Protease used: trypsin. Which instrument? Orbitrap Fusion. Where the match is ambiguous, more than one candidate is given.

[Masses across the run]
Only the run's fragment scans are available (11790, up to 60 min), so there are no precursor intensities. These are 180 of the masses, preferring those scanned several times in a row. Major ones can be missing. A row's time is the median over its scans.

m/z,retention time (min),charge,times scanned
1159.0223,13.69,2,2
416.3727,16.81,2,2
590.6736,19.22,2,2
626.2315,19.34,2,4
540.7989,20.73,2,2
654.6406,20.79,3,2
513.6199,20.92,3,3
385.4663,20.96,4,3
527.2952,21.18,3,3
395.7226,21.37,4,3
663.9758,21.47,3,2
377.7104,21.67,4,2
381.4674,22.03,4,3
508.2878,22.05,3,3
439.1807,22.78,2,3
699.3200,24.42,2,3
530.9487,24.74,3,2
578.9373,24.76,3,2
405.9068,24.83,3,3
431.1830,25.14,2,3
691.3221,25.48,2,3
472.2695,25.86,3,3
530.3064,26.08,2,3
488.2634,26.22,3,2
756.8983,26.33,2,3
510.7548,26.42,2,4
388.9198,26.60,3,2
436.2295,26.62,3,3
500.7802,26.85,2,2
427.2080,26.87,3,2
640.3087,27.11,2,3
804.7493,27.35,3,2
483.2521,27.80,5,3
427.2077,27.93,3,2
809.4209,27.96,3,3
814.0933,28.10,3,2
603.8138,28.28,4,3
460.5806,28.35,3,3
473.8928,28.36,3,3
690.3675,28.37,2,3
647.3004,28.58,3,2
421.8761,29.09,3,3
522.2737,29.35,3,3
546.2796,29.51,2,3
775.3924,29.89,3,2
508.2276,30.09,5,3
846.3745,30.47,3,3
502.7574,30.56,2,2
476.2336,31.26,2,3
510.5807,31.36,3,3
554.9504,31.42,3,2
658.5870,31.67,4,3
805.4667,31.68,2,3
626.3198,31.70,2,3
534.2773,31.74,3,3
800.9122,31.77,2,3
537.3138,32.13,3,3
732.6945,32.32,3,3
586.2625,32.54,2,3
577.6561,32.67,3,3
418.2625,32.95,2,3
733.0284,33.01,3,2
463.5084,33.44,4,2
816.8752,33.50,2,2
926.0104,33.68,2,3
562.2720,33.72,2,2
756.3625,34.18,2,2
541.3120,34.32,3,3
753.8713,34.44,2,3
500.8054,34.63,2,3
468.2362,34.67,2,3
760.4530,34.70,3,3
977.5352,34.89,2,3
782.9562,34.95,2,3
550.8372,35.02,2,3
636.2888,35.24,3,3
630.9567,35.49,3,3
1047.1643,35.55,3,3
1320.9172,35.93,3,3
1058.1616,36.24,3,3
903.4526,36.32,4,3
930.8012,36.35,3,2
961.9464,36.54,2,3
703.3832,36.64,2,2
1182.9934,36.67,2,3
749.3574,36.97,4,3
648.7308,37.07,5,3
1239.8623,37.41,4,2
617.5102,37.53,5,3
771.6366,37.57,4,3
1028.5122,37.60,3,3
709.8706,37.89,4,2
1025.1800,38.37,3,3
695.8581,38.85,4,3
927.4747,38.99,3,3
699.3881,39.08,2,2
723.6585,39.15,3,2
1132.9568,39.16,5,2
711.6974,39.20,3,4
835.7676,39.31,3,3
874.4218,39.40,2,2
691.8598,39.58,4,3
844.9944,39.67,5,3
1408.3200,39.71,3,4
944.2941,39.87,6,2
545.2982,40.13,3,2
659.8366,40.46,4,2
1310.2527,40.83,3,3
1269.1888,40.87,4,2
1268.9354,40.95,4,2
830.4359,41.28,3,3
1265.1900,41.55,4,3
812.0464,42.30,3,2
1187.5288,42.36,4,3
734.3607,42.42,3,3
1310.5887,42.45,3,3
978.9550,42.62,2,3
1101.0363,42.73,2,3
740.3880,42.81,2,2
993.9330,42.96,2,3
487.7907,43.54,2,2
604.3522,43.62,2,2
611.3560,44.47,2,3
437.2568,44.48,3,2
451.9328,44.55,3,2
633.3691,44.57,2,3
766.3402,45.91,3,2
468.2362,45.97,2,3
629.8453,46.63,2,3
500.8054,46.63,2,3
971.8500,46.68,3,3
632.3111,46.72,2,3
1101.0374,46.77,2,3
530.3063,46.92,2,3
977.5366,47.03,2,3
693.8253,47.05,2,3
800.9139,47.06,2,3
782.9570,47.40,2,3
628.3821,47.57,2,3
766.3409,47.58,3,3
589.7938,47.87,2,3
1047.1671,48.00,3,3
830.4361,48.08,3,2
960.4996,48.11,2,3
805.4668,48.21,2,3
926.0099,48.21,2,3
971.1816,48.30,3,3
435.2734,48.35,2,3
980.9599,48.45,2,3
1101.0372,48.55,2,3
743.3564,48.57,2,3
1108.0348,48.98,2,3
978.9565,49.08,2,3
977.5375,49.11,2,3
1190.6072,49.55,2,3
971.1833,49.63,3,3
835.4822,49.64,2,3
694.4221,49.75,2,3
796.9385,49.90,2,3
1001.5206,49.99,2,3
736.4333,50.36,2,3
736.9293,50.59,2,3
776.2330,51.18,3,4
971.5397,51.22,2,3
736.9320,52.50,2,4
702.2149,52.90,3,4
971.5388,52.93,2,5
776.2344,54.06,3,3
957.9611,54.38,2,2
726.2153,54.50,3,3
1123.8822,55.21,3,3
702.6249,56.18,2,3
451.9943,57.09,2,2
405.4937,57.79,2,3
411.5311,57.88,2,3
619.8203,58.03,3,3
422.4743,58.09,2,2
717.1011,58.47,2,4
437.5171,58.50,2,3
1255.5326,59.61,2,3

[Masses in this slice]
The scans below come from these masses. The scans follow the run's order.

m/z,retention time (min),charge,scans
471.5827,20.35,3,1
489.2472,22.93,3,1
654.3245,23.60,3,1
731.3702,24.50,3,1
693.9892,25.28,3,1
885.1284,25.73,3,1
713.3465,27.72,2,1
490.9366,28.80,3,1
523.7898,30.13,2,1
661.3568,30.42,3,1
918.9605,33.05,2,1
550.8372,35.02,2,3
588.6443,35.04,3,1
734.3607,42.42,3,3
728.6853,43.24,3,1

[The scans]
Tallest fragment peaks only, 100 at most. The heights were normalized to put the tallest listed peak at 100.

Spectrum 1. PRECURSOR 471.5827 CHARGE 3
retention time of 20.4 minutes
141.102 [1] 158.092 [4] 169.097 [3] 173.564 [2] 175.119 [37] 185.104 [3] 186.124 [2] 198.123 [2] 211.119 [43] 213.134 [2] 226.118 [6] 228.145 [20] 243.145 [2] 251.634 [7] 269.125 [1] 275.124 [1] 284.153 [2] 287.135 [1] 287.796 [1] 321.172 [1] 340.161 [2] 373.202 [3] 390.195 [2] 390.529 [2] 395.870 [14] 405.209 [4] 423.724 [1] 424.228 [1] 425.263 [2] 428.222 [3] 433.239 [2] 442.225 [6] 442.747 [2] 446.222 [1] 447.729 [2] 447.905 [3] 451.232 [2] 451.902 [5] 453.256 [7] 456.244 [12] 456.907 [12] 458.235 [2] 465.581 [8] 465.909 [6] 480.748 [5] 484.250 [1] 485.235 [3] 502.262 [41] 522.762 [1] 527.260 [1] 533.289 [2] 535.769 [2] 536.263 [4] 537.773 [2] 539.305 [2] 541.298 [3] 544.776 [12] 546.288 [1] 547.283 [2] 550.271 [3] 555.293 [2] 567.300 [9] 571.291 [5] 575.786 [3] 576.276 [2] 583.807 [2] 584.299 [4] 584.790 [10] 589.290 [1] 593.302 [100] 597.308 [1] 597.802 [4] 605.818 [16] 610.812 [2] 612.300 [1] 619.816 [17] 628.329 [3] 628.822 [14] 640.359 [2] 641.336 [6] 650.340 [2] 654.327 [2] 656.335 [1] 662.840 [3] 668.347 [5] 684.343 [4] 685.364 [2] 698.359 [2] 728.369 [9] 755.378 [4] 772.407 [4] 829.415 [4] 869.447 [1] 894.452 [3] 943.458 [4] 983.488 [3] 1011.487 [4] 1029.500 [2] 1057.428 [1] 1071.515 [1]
Matched peaks:
| m/z | ion |
|---|---|
| 175.12 | y1 |
| 405.21 | y3 |
| 502.26 | y4 |
| 251.63 | y4^2 |
| 373.20 | y6^2 |
| 423.72 | y7^2 |
| 480.75 | y8^2 |
| 544.78 | y9^2 |
| 593.30 | y10^2 |
| 395.87 | y10^3 |
| 447.91 | y11^3 |
| 228.15 | b2 |
| 453.26 | b4 |
| 567.30 | b5 |
| 284.15 | b5^2 |
| 668.35 | b6 |
| 755.38 | b7 |
| 456.24 | b8^2 |
| 555.29 | b10^2 |
| 619.82 | b11^2 |
| 158.09 | y1-NH3 |
| 287.14 | y2-NH3 |
| 484.25 | y4-H2O |
| 485.24 | y4-NH3 |
| 640.36 | y5-H2O |
| 641.34 | y5-NH3 |
| 321.17 | y5-NH3^2 |
| 728.37 | y6-NH3 |
| 829.42 | y7-NH3 |
| 943.46 | y8-NH3 |
| 1071.52 | y9-NH3 |
| 535.77 | y9-H2O^2 |
| 536.26 | y9-NH3^2 |
| 584.30 | y10-H2O^2 |
| 584.79 | y10-NH3^2 |
| 662.84 | y11-NH3^2 |
| 211.12 | b2-NH3 |
| 550.27 | b5-NH3 |
| 650.34 | b6-H2O |
| 894.45 | b8-NH3 |
| 447.73 | b8-NH3^2 |
| 546.29 | b10-H2O^2 |
| 610.81 | b11-H2O^2 |
| 425.26 | a4 |
| 539.31 | a5 |
| 465.58 | prec-H2O^3 |
| 465.91 | prec-NH3^3 |
| 198.12 | int. PQ-CO |
| 226.12 | int. PQ |
| 340.16 | int. PQN |
| 684.34 | int. PQNTSR |
| 424.23 | y7^2 13C |
ID: ARPQNTSRPTER
Certainty: 99%

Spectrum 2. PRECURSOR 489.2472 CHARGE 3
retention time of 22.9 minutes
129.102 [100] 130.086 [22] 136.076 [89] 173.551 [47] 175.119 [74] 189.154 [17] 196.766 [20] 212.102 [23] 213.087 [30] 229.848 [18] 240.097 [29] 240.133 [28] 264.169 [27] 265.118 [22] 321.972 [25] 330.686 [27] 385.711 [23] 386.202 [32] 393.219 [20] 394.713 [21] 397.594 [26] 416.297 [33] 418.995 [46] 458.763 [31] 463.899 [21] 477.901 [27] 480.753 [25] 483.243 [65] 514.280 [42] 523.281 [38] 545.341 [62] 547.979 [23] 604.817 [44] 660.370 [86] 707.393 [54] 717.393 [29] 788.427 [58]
Matched peaks:
| m/z | ion |
|---|---|
| 175.12 | y1 |
| 416.30 | y3 |
| 545.34 | y4 |
| 660.37 | y5 |
| 330.69 | y5^2 |
| 788.43 | y6 |
| 394.71 | y6^2 |
| 458.76 | y7^2 |
| 523.28 | y8^2 |
| 604.82 | y9^2 |
| 264.17 | y4-H2O^2 |
| 385.71 | y6-H2O^2 |
| 386.20 | y6-NH3^2 |
| 514.28 | y8-H2O^2 |
| 240.10 | b2-H2O |
| 483.24 | prec-H2O^3 |
| 136.08 | Imm-Y |
ID: QEYEKQDELKR
Certainty: 99%

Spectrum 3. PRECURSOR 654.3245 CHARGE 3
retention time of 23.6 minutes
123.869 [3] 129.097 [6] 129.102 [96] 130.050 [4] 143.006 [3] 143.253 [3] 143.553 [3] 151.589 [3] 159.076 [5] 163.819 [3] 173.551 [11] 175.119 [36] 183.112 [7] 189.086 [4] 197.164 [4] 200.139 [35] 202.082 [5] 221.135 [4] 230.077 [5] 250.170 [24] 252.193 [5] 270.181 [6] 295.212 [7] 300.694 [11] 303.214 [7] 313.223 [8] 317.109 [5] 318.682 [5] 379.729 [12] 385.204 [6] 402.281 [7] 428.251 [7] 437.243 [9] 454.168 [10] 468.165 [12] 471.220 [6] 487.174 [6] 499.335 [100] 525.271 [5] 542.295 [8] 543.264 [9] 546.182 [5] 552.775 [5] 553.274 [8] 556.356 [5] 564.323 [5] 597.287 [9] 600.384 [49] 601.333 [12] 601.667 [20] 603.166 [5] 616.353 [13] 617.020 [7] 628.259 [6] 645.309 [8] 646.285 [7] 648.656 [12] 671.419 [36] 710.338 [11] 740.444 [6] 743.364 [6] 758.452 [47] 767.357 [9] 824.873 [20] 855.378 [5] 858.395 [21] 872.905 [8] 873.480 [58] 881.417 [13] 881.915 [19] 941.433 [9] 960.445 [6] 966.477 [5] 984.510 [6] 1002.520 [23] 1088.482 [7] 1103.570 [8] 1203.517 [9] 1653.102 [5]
Matched peaks:
| m/z | ion |
|---|---|
| 175.12 | y1 |
| 303.21 | y2 |
| 402.28 | y3 |
| 499.34 | y4 |
| 250.17 | y4^2 |
| 600.38 | y5 |
| 300.69 | y5^2 |
| 671.42 | y6 |
| 758.45 | y7 |
| 379.73 | y7^2 |
| 873.48 | y8 |
| 437.24 | y8^2 |
| 1002.52 | y9 |
| 1103.57 | y10 |
| 710.34 | y13^2 |
| 767.36 | y14^2 |
| 824.87 | y15^2 |
| 881.42 | y16^2 |
| 200.14 | b2 |
| 313.22 | b3 |
| 428.25 | b4 |
| 542.30 | b5 |
| 743.36 | b7 |
| 858.40 | b8 |
| 1088.48 | b10 |
| 1203.52 | b11 |
| 740.44 | y7-H2O |
| 984.51 | y9-H2O |
| 872.91 | y16-NH3^2 |
| 183.11 | b2-NH3 |
| 295.21 | b3-H2O |
| 525.27 | b5-NH3 |
| 941.43 | b9-H2O |
| 471.22 | b9-H2O^2 |
| 159.08 | int. SA |
| 202.08 | int. NS |
| 230.08 | int. DN |
| 317.11 | int. DNS |
| 881.92 | y16^2 13C |
ID: AKLDNSNDTEDSATPVKR
Certainty: 99%

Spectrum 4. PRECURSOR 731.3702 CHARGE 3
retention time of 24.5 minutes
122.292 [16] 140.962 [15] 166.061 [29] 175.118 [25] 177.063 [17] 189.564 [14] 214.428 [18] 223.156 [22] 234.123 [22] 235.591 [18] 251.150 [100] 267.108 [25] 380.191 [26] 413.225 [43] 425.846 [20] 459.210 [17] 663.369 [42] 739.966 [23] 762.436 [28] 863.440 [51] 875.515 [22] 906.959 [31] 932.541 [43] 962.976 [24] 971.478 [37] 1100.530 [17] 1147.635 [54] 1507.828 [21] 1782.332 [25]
Matched peaks:
| m/z | ion |
|---|---|
| 175.12 | y1 |
| 413.23 | y3 |
| 663.37 | y5 |
| 762.44 | y6 |
| 875.52 | y7 |
| 932.54 | y8 |
| 1147.64 | y10 |
| 863.44 | y15^2 |
| 906.96 | y16^2 |
| 971.48 | y17^2 |
| 251.15 | b2 |
| 380.19 | b3 |
| 459.21 | b8^2 |
| 223.16 | a2 |
| 267.11 | int. HE |
ID: LHESPSEHQSQGLVIHHTR
Certainty: 99%

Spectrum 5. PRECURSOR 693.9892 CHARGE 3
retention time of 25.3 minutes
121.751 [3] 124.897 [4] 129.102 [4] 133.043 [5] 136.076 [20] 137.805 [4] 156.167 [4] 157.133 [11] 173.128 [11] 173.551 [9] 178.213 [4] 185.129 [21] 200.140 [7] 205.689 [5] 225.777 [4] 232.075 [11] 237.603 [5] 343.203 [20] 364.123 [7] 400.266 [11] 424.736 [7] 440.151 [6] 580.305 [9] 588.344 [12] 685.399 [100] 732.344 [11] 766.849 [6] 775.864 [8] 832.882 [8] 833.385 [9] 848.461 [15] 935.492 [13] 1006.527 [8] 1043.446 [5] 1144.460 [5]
Matched peaks:
| m/z | ion |
|---|---|
| 400.27 | y3 |
| 588.34 | y5 |
| 685.40 | y6 |
| 343.20 | y6^2 |
| 848.46 | y7 |
| 424.74 | y7^2 |
| 935.49 | y8 |
| 1006.53 | y9 |
| 732.34 | y16^2 |
| 775.86 | y17^2 |
| 832.88 | y18^2 |
| 185.13 | b2 |
| 766.85 | y17-H2O^2 |
| 157.13 | a2 |
| 232.08 | int. AC[+57.0215] |
| 133.04 | Imm-C(cam) |
| 136.08 | Imm-Y |
| 833.39 | y18^2 13C |
ID: LAAC[+57.0215]NSGGGGGGDASYPSTPKR
Certainty: 90%

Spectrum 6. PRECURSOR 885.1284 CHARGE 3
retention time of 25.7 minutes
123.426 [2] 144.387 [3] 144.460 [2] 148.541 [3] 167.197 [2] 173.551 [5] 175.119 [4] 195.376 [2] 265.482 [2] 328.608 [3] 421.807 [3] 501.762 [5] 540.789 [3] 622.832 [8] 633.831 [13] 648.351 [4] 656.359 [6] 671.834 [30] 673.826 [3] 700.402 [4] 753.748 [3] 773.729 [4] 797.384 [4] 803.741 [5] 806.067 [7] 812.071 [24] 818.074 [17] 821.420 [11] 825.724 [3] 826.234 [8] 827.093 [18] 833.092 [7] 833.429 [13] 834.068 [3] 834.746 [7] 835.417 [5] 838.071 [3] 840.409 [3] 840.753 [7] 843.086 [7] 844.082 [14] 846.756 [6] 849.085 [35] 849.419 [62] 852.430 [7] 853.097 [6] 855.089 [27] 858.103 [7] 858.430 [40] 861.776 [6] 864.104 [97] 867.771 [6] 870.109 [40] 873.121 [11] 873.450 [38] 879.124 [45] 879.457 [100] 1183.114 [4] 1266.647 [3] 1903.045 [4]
Matched peaks: no ion series assigned
ID: unknown

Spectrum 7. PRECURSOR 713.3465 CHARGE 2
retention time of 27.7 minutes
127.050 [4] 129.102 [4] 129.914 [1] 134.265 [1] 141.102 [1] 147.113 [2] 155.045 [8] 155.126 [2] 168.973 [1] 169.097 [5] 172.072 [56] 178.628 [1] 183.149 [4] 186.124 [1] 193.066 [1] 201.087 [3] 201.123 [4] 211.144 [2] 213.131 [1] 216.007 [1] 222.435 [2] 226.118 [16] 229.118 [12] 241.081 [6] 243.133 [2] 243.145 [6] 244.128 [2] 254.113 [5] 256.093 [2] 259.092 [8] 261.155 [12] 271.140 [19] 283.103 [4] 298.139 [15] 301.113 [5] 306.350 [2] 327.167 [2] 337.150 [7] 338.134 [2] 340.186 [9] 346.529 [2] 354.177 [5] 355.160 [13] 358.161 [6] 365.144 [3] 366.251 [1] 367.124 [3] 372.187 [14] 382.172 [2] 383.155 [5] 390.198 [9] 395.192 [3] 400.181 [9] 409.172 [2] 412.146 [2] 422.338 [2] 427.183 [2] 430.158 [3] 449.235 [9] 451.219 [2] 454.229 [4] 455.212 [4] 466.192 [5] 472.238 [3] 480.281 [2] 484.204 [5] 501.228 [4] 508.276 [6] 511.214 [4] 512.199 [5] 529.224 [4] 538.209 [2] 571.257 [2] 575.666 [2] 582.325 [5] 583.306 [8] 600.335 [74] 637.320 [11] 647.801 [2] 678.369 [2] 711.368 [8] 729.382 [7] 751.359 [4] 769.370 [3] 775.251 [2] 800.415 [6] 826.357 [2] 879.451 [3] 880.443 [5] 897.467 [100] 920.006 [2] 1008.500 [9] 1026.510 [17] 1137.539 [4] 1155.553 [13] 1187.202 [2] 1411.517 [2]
Matched peaks:
| m/z | ion |
|---|---|
| 147.11 | y1 |
| 261.16 | y2 |
| 390.20 | y3 |
| 600.34 | y5 |
| 729.38 | y6 |
| 800.42 | y7 |
| 897.47 | y8 |
| 449.24 | y8^2 |
| 1026.51 | y9 |
| 1155.55 | y10 |
| 172.07 | b2 |
| 271.14 | b3 |
| 400.18 | b4 |
| 529.22 | b5 |
| 826.36 | b8 |
| 129.10 | y1-H2O |
| 244.13 | y2-NH3 |
| 372.19 | y3-H2O |
| 582.33 | y5-H2O |
| 583.31 | y5-NH3 |
| 711.37 | y6-H2O |
| 879.45 | y8-H2O |
| 880.44 | y8-NH3 |
| 1008.50 | y9-H2O |
| 1137.54 | y10-H2O |
| 155.05 | b2-NH3 |
| 254.11 | b3-NH3 |
| 382.17 | b4-H2O |
| 383.16 | b4-NH3 |
| 511.21 | b5-H2O |
| 512.20 | b5-NH3 |
| 243.15 | a3 |
| 501.23 | a5 |
| 141.10 | int. PA-CO |
| 169.10 | int. PA |
| 183.15 | int. PI-CO |
| 201.09 | int. AE |
| 201.12 | int. VE-CO |
| 211.14 | int. PI |
| 229.12 | int. VE |
| 241.08 | int. EE-H2O |
| 243.13 | int. IE |
| 259.09 | int. EE |
| 298.14 | int. EPA |
| 340.19 | int. EPI |
| 358.16 | int. VEE |
| 395.19 | int. PAEP |
| 427.18 | int. EEPA |
| 454.23 | int. PIEN |
| 455.21 | int. VEEP |
| 508.28 | int. PAEPI |
| 637.32 | int. PAEPIE |
ID: GNVEEPAEPIENK
Certainty: 99%

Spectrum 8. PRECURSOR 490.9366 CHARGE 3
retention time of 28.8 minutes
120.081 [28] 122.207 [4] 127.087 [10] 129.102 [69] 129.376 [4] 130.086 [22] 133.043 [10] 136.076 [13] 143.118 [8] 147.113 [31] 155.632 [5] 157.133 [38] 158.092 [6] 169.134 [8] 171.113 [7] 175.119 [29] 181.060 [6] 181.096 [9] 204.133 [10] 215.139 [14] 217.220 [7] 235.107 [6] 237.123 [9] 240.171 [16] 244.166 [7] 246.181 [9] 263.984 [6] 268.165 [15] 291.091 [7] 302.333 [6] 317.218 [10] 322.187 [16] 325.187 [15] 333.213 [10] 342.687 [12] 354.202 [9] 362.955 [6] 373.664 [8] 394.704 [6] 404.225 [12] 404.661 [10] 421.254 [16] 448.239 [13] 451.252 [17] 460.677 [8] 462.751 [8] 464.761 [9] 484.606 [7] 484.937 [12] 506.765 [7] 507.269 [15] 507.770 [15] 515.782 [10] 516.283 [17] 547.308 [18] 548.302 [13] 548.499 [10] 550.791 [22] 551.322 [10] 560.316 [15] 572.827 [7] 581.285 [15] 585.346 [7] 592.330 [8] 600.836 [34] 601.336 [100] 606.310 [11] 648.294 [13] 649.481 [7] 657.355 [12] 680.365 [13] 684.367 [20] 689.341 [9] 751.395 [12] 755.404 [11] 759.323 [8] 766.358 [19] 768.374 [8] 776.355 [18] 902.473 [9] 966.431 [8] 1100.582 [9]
Matched peaks:
| m/z | ion |
|---|---|
| 147.11 | y1 |
| 246.18 | y2 |
| 333.21 | y3 |
| 448.24 | y4 |
| 547.31 | y5 |
| 684.37 | y6 |
| 342.69 | y6^2 |
| 755.40 | y7 |
| 902.47 | y8 |
| 1100.58 | y10 |
| 550.79 | y10^2 |
| 462.75 | b8^2 |
| 129.10 | y1-H2O |
| 130.09 | y1-NH3 |
| 606.31 | y11-H2O^2 |
| 354.20 | b3-NH3 |
| 451.25 | b4-NH3 |
| 551.32 | b5-H2O |
| 484.94 | prec-H2O^3 |
| 120.08 | Imm-F |
ID: KLEPTFAHVDSVK
Certainty: 99%

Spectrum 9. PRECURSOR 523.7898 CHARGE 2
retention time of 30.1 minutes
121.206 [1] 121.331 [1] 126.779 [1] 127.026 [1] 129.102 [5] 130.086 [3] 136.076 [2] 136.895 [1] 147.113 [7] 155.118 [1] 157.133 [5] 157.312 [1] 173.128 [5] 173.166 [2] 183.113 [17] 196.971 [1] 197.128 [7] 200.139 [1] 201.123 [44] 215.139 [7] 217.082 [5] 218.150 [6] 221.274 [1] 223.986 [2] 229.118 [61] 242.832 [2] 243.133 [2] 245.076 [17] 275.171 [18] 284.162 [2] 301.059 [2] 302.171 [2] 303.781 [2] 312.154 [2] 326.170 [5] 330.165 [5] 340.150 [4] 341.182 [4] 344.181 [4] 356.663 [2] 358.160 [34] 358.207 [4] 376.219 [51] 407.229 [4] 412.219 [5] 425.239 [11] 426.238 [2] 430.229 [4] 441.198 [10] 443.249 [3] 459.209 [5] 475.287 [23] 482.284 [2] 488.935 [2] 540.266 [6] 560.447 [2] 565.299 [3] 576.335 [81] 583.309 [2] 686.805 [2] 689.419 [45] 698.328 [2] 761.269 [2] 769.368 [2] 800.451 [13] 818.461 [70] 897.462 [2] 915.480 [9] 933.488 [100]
Matched peaks:
| m/z | ion |
|---|---|
| 147.11 | y1 |
| 689.42 | y6 |
| 818.46 | y7 |
| 933.49 | y8 |
| 229.12 | b2 |
| 358.16 | b3 |
| 129.10 | y1-H2O |
| 130.09 | y1-NH3 |
| 443.25 | y4-NH3 |
| 800.45 | y7-H2O |
| 915.48 | y8-H2O |
| 340.15 | b3-H2O |
| 769.37 | b7-H2O |
| 201.12 | a2 |
| 330.17 | a3 |
| 215.14 | int. EL-CO |
| 217.08 | int. DE-CO |
| 243.13 | int. EL |
| 245.08 | int. DE |
| 430.23 | int. EKTA |
ID: IDEKTAELK
Certainty: 50%

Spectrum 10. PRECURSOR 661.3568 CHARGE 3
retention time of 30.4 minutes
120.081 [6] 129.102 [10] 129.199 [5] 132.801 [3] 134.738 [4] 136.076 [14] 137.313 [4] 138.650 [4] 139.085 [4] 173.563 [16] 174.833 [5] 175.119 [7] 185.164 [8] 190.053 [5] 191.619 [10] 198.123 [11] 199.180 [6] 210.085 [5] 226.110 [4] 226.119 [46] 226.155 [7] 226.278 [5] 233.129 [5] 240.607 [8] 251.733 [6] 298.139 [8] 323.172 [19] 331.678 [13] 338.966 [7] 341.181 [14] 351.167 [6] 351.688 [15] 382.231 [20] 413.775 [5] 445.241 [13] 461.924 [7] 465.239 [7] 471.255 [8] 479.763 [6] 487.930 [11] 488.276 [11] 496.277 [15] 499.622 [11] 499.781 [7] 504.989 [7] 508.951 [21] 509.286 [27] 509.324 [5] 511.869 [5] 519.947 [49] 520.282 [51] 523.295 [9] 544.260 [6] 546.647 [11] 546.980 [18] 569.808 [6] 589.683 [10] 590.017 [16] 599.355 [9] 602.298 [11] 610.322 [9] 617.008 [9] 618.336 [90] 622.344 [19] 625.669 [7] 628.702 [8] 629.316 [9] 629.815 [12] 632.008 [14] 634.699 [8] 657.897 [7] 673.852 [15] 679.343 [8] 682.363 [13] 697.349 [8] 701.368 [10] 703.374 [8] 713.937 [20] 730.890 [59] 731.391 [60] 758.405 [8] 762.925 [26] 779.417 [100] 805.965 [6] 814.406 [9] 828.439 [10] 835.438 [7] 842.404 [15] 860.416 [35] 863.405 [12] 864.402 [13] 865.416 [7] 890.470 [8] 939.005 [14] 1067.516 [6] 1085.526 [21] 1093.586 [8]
Matched peaks: no ion series assigned
ID: no peptide assigned

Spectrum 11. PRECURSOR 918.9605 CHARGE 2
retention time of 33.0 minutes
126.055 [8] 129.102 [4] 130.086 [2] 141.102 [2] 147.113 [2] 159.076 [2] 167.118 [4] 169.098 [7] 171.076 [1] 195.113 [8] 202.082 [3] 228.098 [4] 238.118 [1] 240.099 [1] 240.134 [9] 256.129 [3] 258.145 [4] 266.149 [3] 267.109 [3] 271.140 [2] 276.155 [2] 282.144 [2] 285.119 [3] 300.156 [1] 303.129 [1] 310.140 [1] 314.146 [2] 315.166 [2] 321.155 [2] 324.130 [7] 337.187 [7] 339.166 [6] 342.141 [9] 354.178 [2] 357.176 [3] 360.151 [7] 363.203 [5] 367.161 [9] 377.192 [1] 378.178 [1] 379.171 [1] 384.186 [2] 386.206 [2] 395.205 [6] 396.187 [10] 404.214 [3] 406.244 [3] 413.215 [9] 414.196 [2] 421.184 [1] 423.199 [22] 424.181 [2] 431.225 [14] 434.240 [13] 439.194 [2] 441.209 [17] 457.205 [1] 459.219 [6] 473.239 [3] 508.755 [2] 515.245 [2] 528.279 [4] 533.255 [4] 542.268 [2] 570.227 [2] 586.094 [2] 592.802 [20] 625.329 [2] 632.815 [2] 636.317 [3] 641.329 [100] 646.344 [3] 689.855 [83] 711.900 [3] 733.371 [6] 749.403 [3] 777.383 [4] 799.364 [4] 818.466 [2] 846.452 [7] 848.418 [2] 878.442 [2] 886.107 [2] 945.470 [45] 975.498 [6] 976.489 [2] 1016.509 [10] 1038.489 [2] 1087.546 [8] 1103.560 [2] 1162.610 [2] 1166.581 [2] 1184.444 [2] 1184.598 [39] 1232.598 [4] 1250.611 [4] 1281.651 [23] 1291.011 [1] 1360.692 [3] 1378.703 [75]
Matched peaks:
| m/z | ion |
|---|---|
| 147.11 | y1 |
| 276.16 | y2 |
| 404.21 | y3 |
| 533.26 | y4 |
| 646.34 | y5 |
| 777.38 | y6 |
| 848.42 | y7 |
| 945.47 | y8 |
| 1016.51 | y9 |
| 508.76 | y9^2 |
| 1087.55 | y10 |
| 1184.60 | y11 |
| 592.80 | y11^2 |
| 1281.65 | y12 |
| 641.33 | y12^2 |
| 1378.70 | y13 |
| 689.86 | y13^2 |
| 202.08 | b3 |
| 303.13 | b4 |
| 360.15 | b5 |
| 459.22 | b6 |
| 129.10 | y1-H2O |
| 130.09 | y1-NH3 |
| 258.15 | y2-H2O |
| 386.21 | y3-H2O |
| 515.25 | y4-H2O |
| 1166.58 | y11-H2O |
| 632.82 | y12-NH3^2 |
| 1360.69 | y13-H2O |
| 285.12 | b4-H2O |
| 342.14 | b5-H2O |
| 441.21 | b6-H2O |
| 431.23 | a6 |
| 141.10 | int. PA-CO |
| 159.08 | int. TG |
| 167.12 | int. PP-CO |
| 169.10 | int. PA |
| 195.11 | int. PP |
| 240.13 | int. PAA |
| 266.15 | int. PPA |
| 337.19 | int. PPAA |
| 363.20 | int. PPPA |
| 434.24 | int. PPPAA |
| 542.27 | int. PAMIE |
ID: GGSTGVPPPAAPAMIEQEK
Certainty: 99%

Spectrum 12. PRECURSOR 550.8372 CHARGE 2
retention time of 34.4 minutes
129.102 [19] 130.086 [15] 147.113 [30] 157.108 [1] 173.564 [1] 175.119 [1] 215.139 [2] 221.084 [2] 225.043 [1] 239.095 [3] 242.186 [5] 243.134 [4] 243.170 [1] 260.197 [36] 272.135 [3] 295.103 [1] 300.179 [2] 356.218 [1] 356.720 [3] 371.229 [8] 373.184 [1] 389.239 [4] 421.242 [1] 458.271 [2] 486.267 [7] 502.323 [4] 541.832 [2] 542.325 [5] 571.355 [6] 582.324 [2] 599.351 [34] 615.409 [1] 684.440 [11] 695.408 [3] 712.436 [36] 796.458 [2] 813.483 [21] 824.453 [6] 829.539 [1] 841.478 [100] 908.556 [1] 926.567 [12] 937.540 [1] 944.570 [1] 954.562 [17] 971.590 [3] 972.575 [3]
Matched peaks:
| m/z | ion |
|---|---|
| 147.11 | y1 |
| 260.20 | y2 |
| 389.24 | y3 |
| 502.32 | y4 |
| 242.19 | b2 |
| 599.35 | b5 |
| 300.18 | b5^2 |
| 712.44 | b6 |
| 356.72 | b6^2 |
| 841.48 | b7 |
| 421.24 | b7^2 |
| 954.56 | b8 |
| 129.10 | y1-H2O |
| 130.09 | y1-NH3 |
| 243.17 | y2-NH3 |
| 371.23 | y3-H2O |
| 582.32 | b5-NH3 |
| 695.41 | b6-NH3 |
| 824.45 | b7-NH3 |
| 937.54 | b8-NH3 |
| 571.36 | a5 |
| 684.44 | a6 |
| 813.48 | a7 |
| 926.57 | a8 |
| 541.83 | prec-H2O^2 |
| 542.33 | prec-NH3^2 |
| 215.14 | int. IE-CO |
| 243.13 | int. IE |
| 356.22 | int. IEL |
| 486.27 | int. KDKN |
ID: IKDKNIELK
Certainty: 35%

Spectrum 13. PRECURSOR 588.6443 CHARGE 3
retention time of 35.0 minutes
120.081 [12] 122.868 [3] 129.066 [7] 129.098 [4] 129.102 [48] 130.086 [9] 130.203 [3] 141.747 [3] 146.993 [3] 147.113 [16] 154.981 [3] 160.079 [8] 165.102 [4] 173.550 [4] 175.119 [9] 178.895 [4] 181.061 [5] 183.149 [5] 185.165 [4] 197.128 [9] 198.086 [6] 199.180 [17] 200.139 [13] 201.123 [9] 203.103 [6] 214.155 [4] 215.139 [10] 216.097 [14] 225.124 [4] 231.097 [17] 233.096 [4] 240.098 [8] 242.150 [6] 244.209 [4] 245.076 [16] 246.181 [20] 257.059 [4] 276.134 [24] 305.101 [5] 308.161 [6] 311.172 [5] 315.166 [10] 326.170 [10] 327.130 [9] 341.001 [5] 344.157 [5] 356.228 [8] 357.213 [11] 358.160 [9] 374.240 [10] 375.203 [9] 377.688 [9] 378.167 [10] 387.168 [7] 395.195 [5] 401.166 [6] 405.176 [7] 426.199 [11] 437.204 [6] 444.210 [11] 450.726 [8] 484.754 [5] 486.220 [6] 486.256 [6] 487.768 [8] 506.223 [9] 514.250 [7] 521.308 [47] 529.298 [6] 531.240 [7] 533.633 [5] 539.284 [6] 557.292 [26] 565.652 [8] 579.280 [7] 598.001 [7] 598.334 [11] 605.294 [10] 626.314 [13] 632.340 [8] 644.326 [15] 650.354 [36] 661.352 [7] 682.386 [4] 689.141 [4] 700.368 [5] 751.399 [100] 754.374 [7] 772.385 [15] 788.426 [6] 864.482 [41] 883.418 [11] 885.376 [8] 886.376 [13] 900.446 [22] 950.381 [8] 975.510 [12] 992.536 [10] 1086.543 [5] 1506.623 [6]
Matched peaks:
| m/z | ion |
|---|---|
| 147.11 | y1 |
| 246.18 | y2 |
| 374.24 | y3 |
| 521.31 | y4 |
| 650.35 | y5 |
| 751.40 | y6 |
| 864.48 | y7 |
| 992.54 | y8 |
| 200.14 | b2 |
| 315.17 | b3 |
| 444.21 | b4 |
| 557.29 | b5 |
| 644.33 | b6 |
| 772.39 | b7 |
| 900.45 | b8 |
| 450.73 | b8^2 |
| 129.10 | y1-H2O |
| 130.09 | y1-NH3 |
| 356.23 | y3-H2O |
| 357.21 | y3-NH3 |
| 632.34 | y5-H2O |
| 975.51 | y8-NH3 |
| 487.77 | y8-H2O^2 |
| 426.20 | b4-H2O |
| 539.28 | b5-H2O |
| 626.31 | b6-H2O |
| 754.37 | b7-H2O |
| 377.69 | b7-H2O^2 |
| 883.42 | b8-NH3 |
| 529.30 | a5 |
| 197.13 | int. LT-H2O |
| 198.09 | int. SQ-H2O |
| 201.12 | int. LS |
| 203.10 | int. TE-CO |
| 214.16 | int. QL-CO |
| 215.14 | int. LT |
| 216.10 | int. SQ |
| 231.10 | int. TE |
| 242.15 | int. QL |
| 245.08 | int. DE |
| 276.13 | int. FQ |
| 344.16 | int. SQQ |
| 358.16 | int. DEL |
| 375.20 | int. FQV |
| 378.17 | int. TEF |
| 387.17 | int. EFQ-H2O |
| 405.18 | int. EFQ |
| 486.26 | int. KDEL |
| 506.22 | int. TEFQ |
| 120.08 | Imm-F |
ID: AKDELSQQLTEFQVK
Certainty: 99%

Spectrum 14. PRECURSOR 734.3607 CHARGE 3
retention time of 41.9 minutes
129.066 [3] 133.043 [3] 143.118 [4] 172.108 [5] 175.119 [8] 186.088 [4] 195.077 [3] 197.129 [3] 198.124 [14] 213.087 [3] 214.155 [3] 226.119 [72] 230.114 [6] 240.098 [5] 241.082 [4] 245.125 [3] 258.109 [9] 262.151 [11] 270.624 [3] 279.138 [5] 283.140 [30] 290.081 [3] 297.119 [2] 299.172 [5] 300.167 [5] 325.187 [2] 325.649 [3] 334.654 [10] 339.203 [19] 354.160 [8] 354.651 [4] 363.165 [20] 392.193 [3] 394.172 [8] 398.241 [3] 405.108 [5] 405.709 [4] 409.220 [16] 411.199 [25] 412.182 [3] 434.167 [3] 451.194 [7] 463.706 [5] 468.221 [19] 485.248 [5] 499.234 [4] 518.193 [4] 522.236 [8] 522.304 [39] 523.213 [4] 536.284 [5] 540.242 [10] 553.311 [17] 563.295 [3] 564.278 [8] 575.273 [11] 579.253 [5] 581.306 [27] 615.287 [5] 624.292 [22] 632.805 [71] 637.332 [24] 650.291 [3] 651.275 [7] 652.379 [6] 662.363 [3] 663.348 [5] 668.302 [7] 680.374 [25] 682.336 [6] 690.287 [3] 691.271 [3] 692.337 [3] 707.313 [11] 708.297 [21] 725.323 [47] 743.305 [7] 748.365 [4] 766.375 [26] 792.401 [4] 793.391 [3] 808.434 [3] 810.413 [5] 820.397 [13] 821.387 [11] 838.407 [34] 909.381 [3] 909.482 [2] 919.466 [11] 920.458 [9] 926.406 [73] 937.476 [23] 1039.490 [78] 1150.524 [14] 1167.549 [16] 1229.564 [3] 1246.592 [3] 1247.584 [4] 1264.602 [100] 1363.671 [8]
Matched peaks:
| m/z | ion |
|---|---|
| 175.12 | y1 |
| 262.15 | y2 |
| 409.22 | y3 |
| 522.30 | y4 |
| 637.33 | y5 |
| 766.38 | y6 |
| 926.41 | y7 |
| 463.71 | y7^2 |
| 1039.49 | y8 |
| 1167.55 | y9 |
| 1264.60 | y10 |
| 632.81 | y10^2 |
| 1363.67 | y11 |
| 682.34 | y11^2 |
| 258.11 | b2 |
| 412.18 | b4 |
| 540.24 | b5 |
| 668.30 | b6 |
| 725.32 | b7 |
| 838.41 | b8 |
| 937.48 | b9 |
| 245.13 | y2-NH3 |
| 392.19 | y3-NH3 |
| 748.37 | y6-H2O |
| 909.38 | y7-NH3 |
| 1150.52 | y9-NH3 |
| 575.27 | y9-H2O^2 |
| 1246.59 | y10-H2O |
| 1247.58 | y10-NH3 |
| 624.29 | y10-NH3^2 |
| 240.10 | b2-H2O |
| 241.08 | b2-NH3 |
| 394.17 | b4-H2O |
| 522.24 | b5-H2O |
| 523.21 | b5-NH3 |
| 650.29 | b6-H2O |
| 651.28 | b6-NH3 |
| 707.31 | b7-H2O |
| 708.30 | b7-NH3 |
| 820.40 | b8-H2O |
| 821.39 | b8-NH3 |
| 919.47 | b9-H2O |
| 920.46 | b9-NH3 |
| 230.11 | a2 |
| 810.41 | a8 |
| 909.48 | a9 |
| 186.09 | int. GQ |
| 197.13 | int. VP |
| 198.12 | int. PQ-CO |
| 226.12 | int. PQ |
| 283.14 | int. PGQ |
| 290.08 | int. C[+57.0215]E |
| 299.17 | int. QGI |
| 325.19 | int. VPQ |
| 339.20 | int. PQL |
| 398.24 | int. QGIV |
| 405.11 | int. C[+57.0215]ED |
| 411.20 | int. PGQQ |
| 468.22 | int. PGQQG |
| 499.23 | int. PQLC[+57.0215] |
| 518.19 | int. LC[+57.0215]ED |
| 581.31 | int. PGQQGI |
| 743.31 | int. PQLC[+57.0215]ED |
| 133.04 | Imm-C(cam) |
ID: QEPGQQGIVPQLC[+57.0215]EDLFSR
Certainty: 99%

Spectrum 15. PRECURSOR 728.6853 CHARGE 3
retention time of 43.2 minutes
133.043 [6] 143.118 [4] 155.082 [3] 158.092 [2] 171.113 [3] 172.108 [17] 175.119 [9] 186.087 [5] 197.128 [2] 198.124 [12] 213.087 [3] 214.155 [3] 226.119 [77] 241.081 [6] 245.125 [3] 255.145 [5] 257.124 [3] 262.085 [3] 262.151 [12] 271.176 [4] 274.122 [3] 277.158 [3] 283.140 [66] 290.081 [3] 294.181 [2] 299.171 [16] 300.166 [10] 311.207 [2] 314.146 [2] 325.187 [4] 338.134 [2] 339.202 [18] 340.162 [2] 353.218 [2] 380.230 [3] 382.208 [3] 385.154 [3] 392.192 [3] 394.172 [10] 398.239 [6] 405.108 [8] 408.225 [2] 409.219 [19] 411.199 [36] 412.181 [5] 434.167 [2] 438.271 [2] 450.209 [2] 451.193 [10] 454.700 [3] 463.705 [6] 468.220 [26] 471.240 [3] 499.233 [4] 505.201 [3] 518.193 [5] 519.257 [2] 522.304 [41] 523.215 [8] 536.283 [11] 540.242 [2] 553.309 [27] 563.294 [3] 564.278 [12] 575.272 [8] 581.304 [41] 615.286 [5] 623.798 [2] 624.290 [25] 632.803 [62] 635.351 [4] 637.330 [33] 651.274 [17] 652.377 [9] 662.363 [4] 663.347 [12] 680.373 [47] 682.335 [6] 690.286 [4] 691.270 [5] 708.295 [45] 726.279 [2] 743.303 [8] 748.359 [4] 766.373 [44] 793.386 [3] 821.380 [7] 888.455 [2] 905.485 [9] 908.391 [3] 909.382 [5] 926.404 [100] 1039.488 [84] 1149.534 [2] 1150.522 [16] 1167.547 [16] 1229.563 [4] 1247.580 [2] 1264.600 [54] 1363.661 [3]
Relative to scan 14, this peptide measures about 17.03 Da lighter. The peaks in common include scan 14's y7, y7^2, y8, y9, y10, y10^2, y11 and y11^2. Shifted by that mass: scan 14's b2 to 241.08, b5 to 523.22, b6 to 651.27, b7 to 708.30, b8 to 821.38.
Matched peaks:
| m/z | ion |
|---|---|
| 175.12 | y1 |
| 262.15 | y2 |
| 409.22 | y3 |
| 522.30 | y4 |
| 637.33 | y5 |
| 766.37 | y6 |
| 926.40 | y7 |
| 463.71 | y7^2 |
| 1039.49 | y8 |
| 1167.55 | y9 |
| 1264.60 | y10 |
| 632.80 | y10^2 |
| 1363.66 | y11 |
| 682.34 | y11^2 |
| 241.08 | b2 |
| 338.13 | b3 |
| 523.22 | b5 |
| 651.27 | b6 |
| 708.30 | b7 |
| 821.38 | b8 |
| 158.09 | y1-NH3 |
| 245.13 | y2-NH3 |
| 392.19 | y3-NH3 |
| 748.36 | y6-H2O |
| 908.39 | y7-H2O |
| 909.38 | y7-NH3 |
| 454.70 | y7-H2O^2 |
| 1149.53 | y9-H2O |
| 1150.52 | y9-NH3 |
| 575.27 | y9-H2O^2 |
| 1247.58 | y10-NH3 |
| 623.80 | y10-H2O^2 |
| 624.29 | y10-NH3^2 |
| 505.20 | b5-H2O |
| 690.29 | b7-H2O |
| 691.27 | b7-NH3 |
| 213.09 | a2 |
| 793.39 | a8 |
| 143.12 | int. GI-CO |
| 155.08 | int. PG |
| 171.11 | int. GI |
| 186.09 | int. GQ |
| 197.13 | int. VP |
| 198.12 | int. PQ-CO |
| 226.12 | int. PQ |
| 257.12 | int. QQ |
| 262.09 | int. C[+57.0215]E-CO |
| 274.12 | int. LC[+57.0215] |
| 283.14 | int. PGQ |
| 290.08 | int. C[+57.0215]E |
| 299.17 | int. QGI |
| 314.15 | int. GQQ |
| 325.19 | int. VPQ |
| 339.20 | int. PQL |
| 398.24 | int. QGIV |
| 405.11 | int. C[+57.0215]ED |
| 411.20 | int. PGQQ |
| 412.18 | int. EPGQ |
| 438.27 | int. IVPQ |
| 468.22 | int. PGQQG |
| 499.23 | int. PQLC[+57.0215] |
| 518.19 | int. LC[+57.0215]ED |
| 581.30 | int. PGQQGI |
| 743.30 | int. PQLC[+57.0215]ED |
| 133.04 | Imm-C(cam) |
ID: [-17.0265]-QEPGQQGIVPQLC[+57.0215]EDLFSR
Certainty: 99%

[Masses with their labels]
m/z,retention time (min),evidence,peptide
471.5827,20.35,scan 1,ARPQNTSRPTER
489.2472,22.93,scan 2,QEYEKQDELKR
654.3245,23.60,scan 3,AKLDNSNDTEDSATPVKR
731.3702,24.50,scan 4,LHESPSEHQSQGLVIHHTR
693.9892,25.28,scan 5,LAAC[+57.0215]NSGGGGGGDASYPSTPKR
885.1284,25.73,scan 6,no label
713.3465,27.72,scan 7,GNVEEPAEPIENK
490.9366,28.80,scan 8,KLEPTFAHVDSVK
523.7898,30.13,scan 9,IDEKTAELK (uncertain)
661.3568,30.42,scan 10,no label
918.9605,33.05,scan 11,GGSTGVPPPAAPAMIEQEK
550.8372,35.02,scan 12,IKDKNIELK (only a guess)
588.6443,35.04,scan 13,AKDELSQQLTEFQVK
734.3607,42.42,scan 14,QEPGQQGIVPQLC[+57.0215]EDLFSR
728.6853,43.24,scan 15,[-17.0265]-QEPGQQGIVPQLC[+57.0215]EDLFSR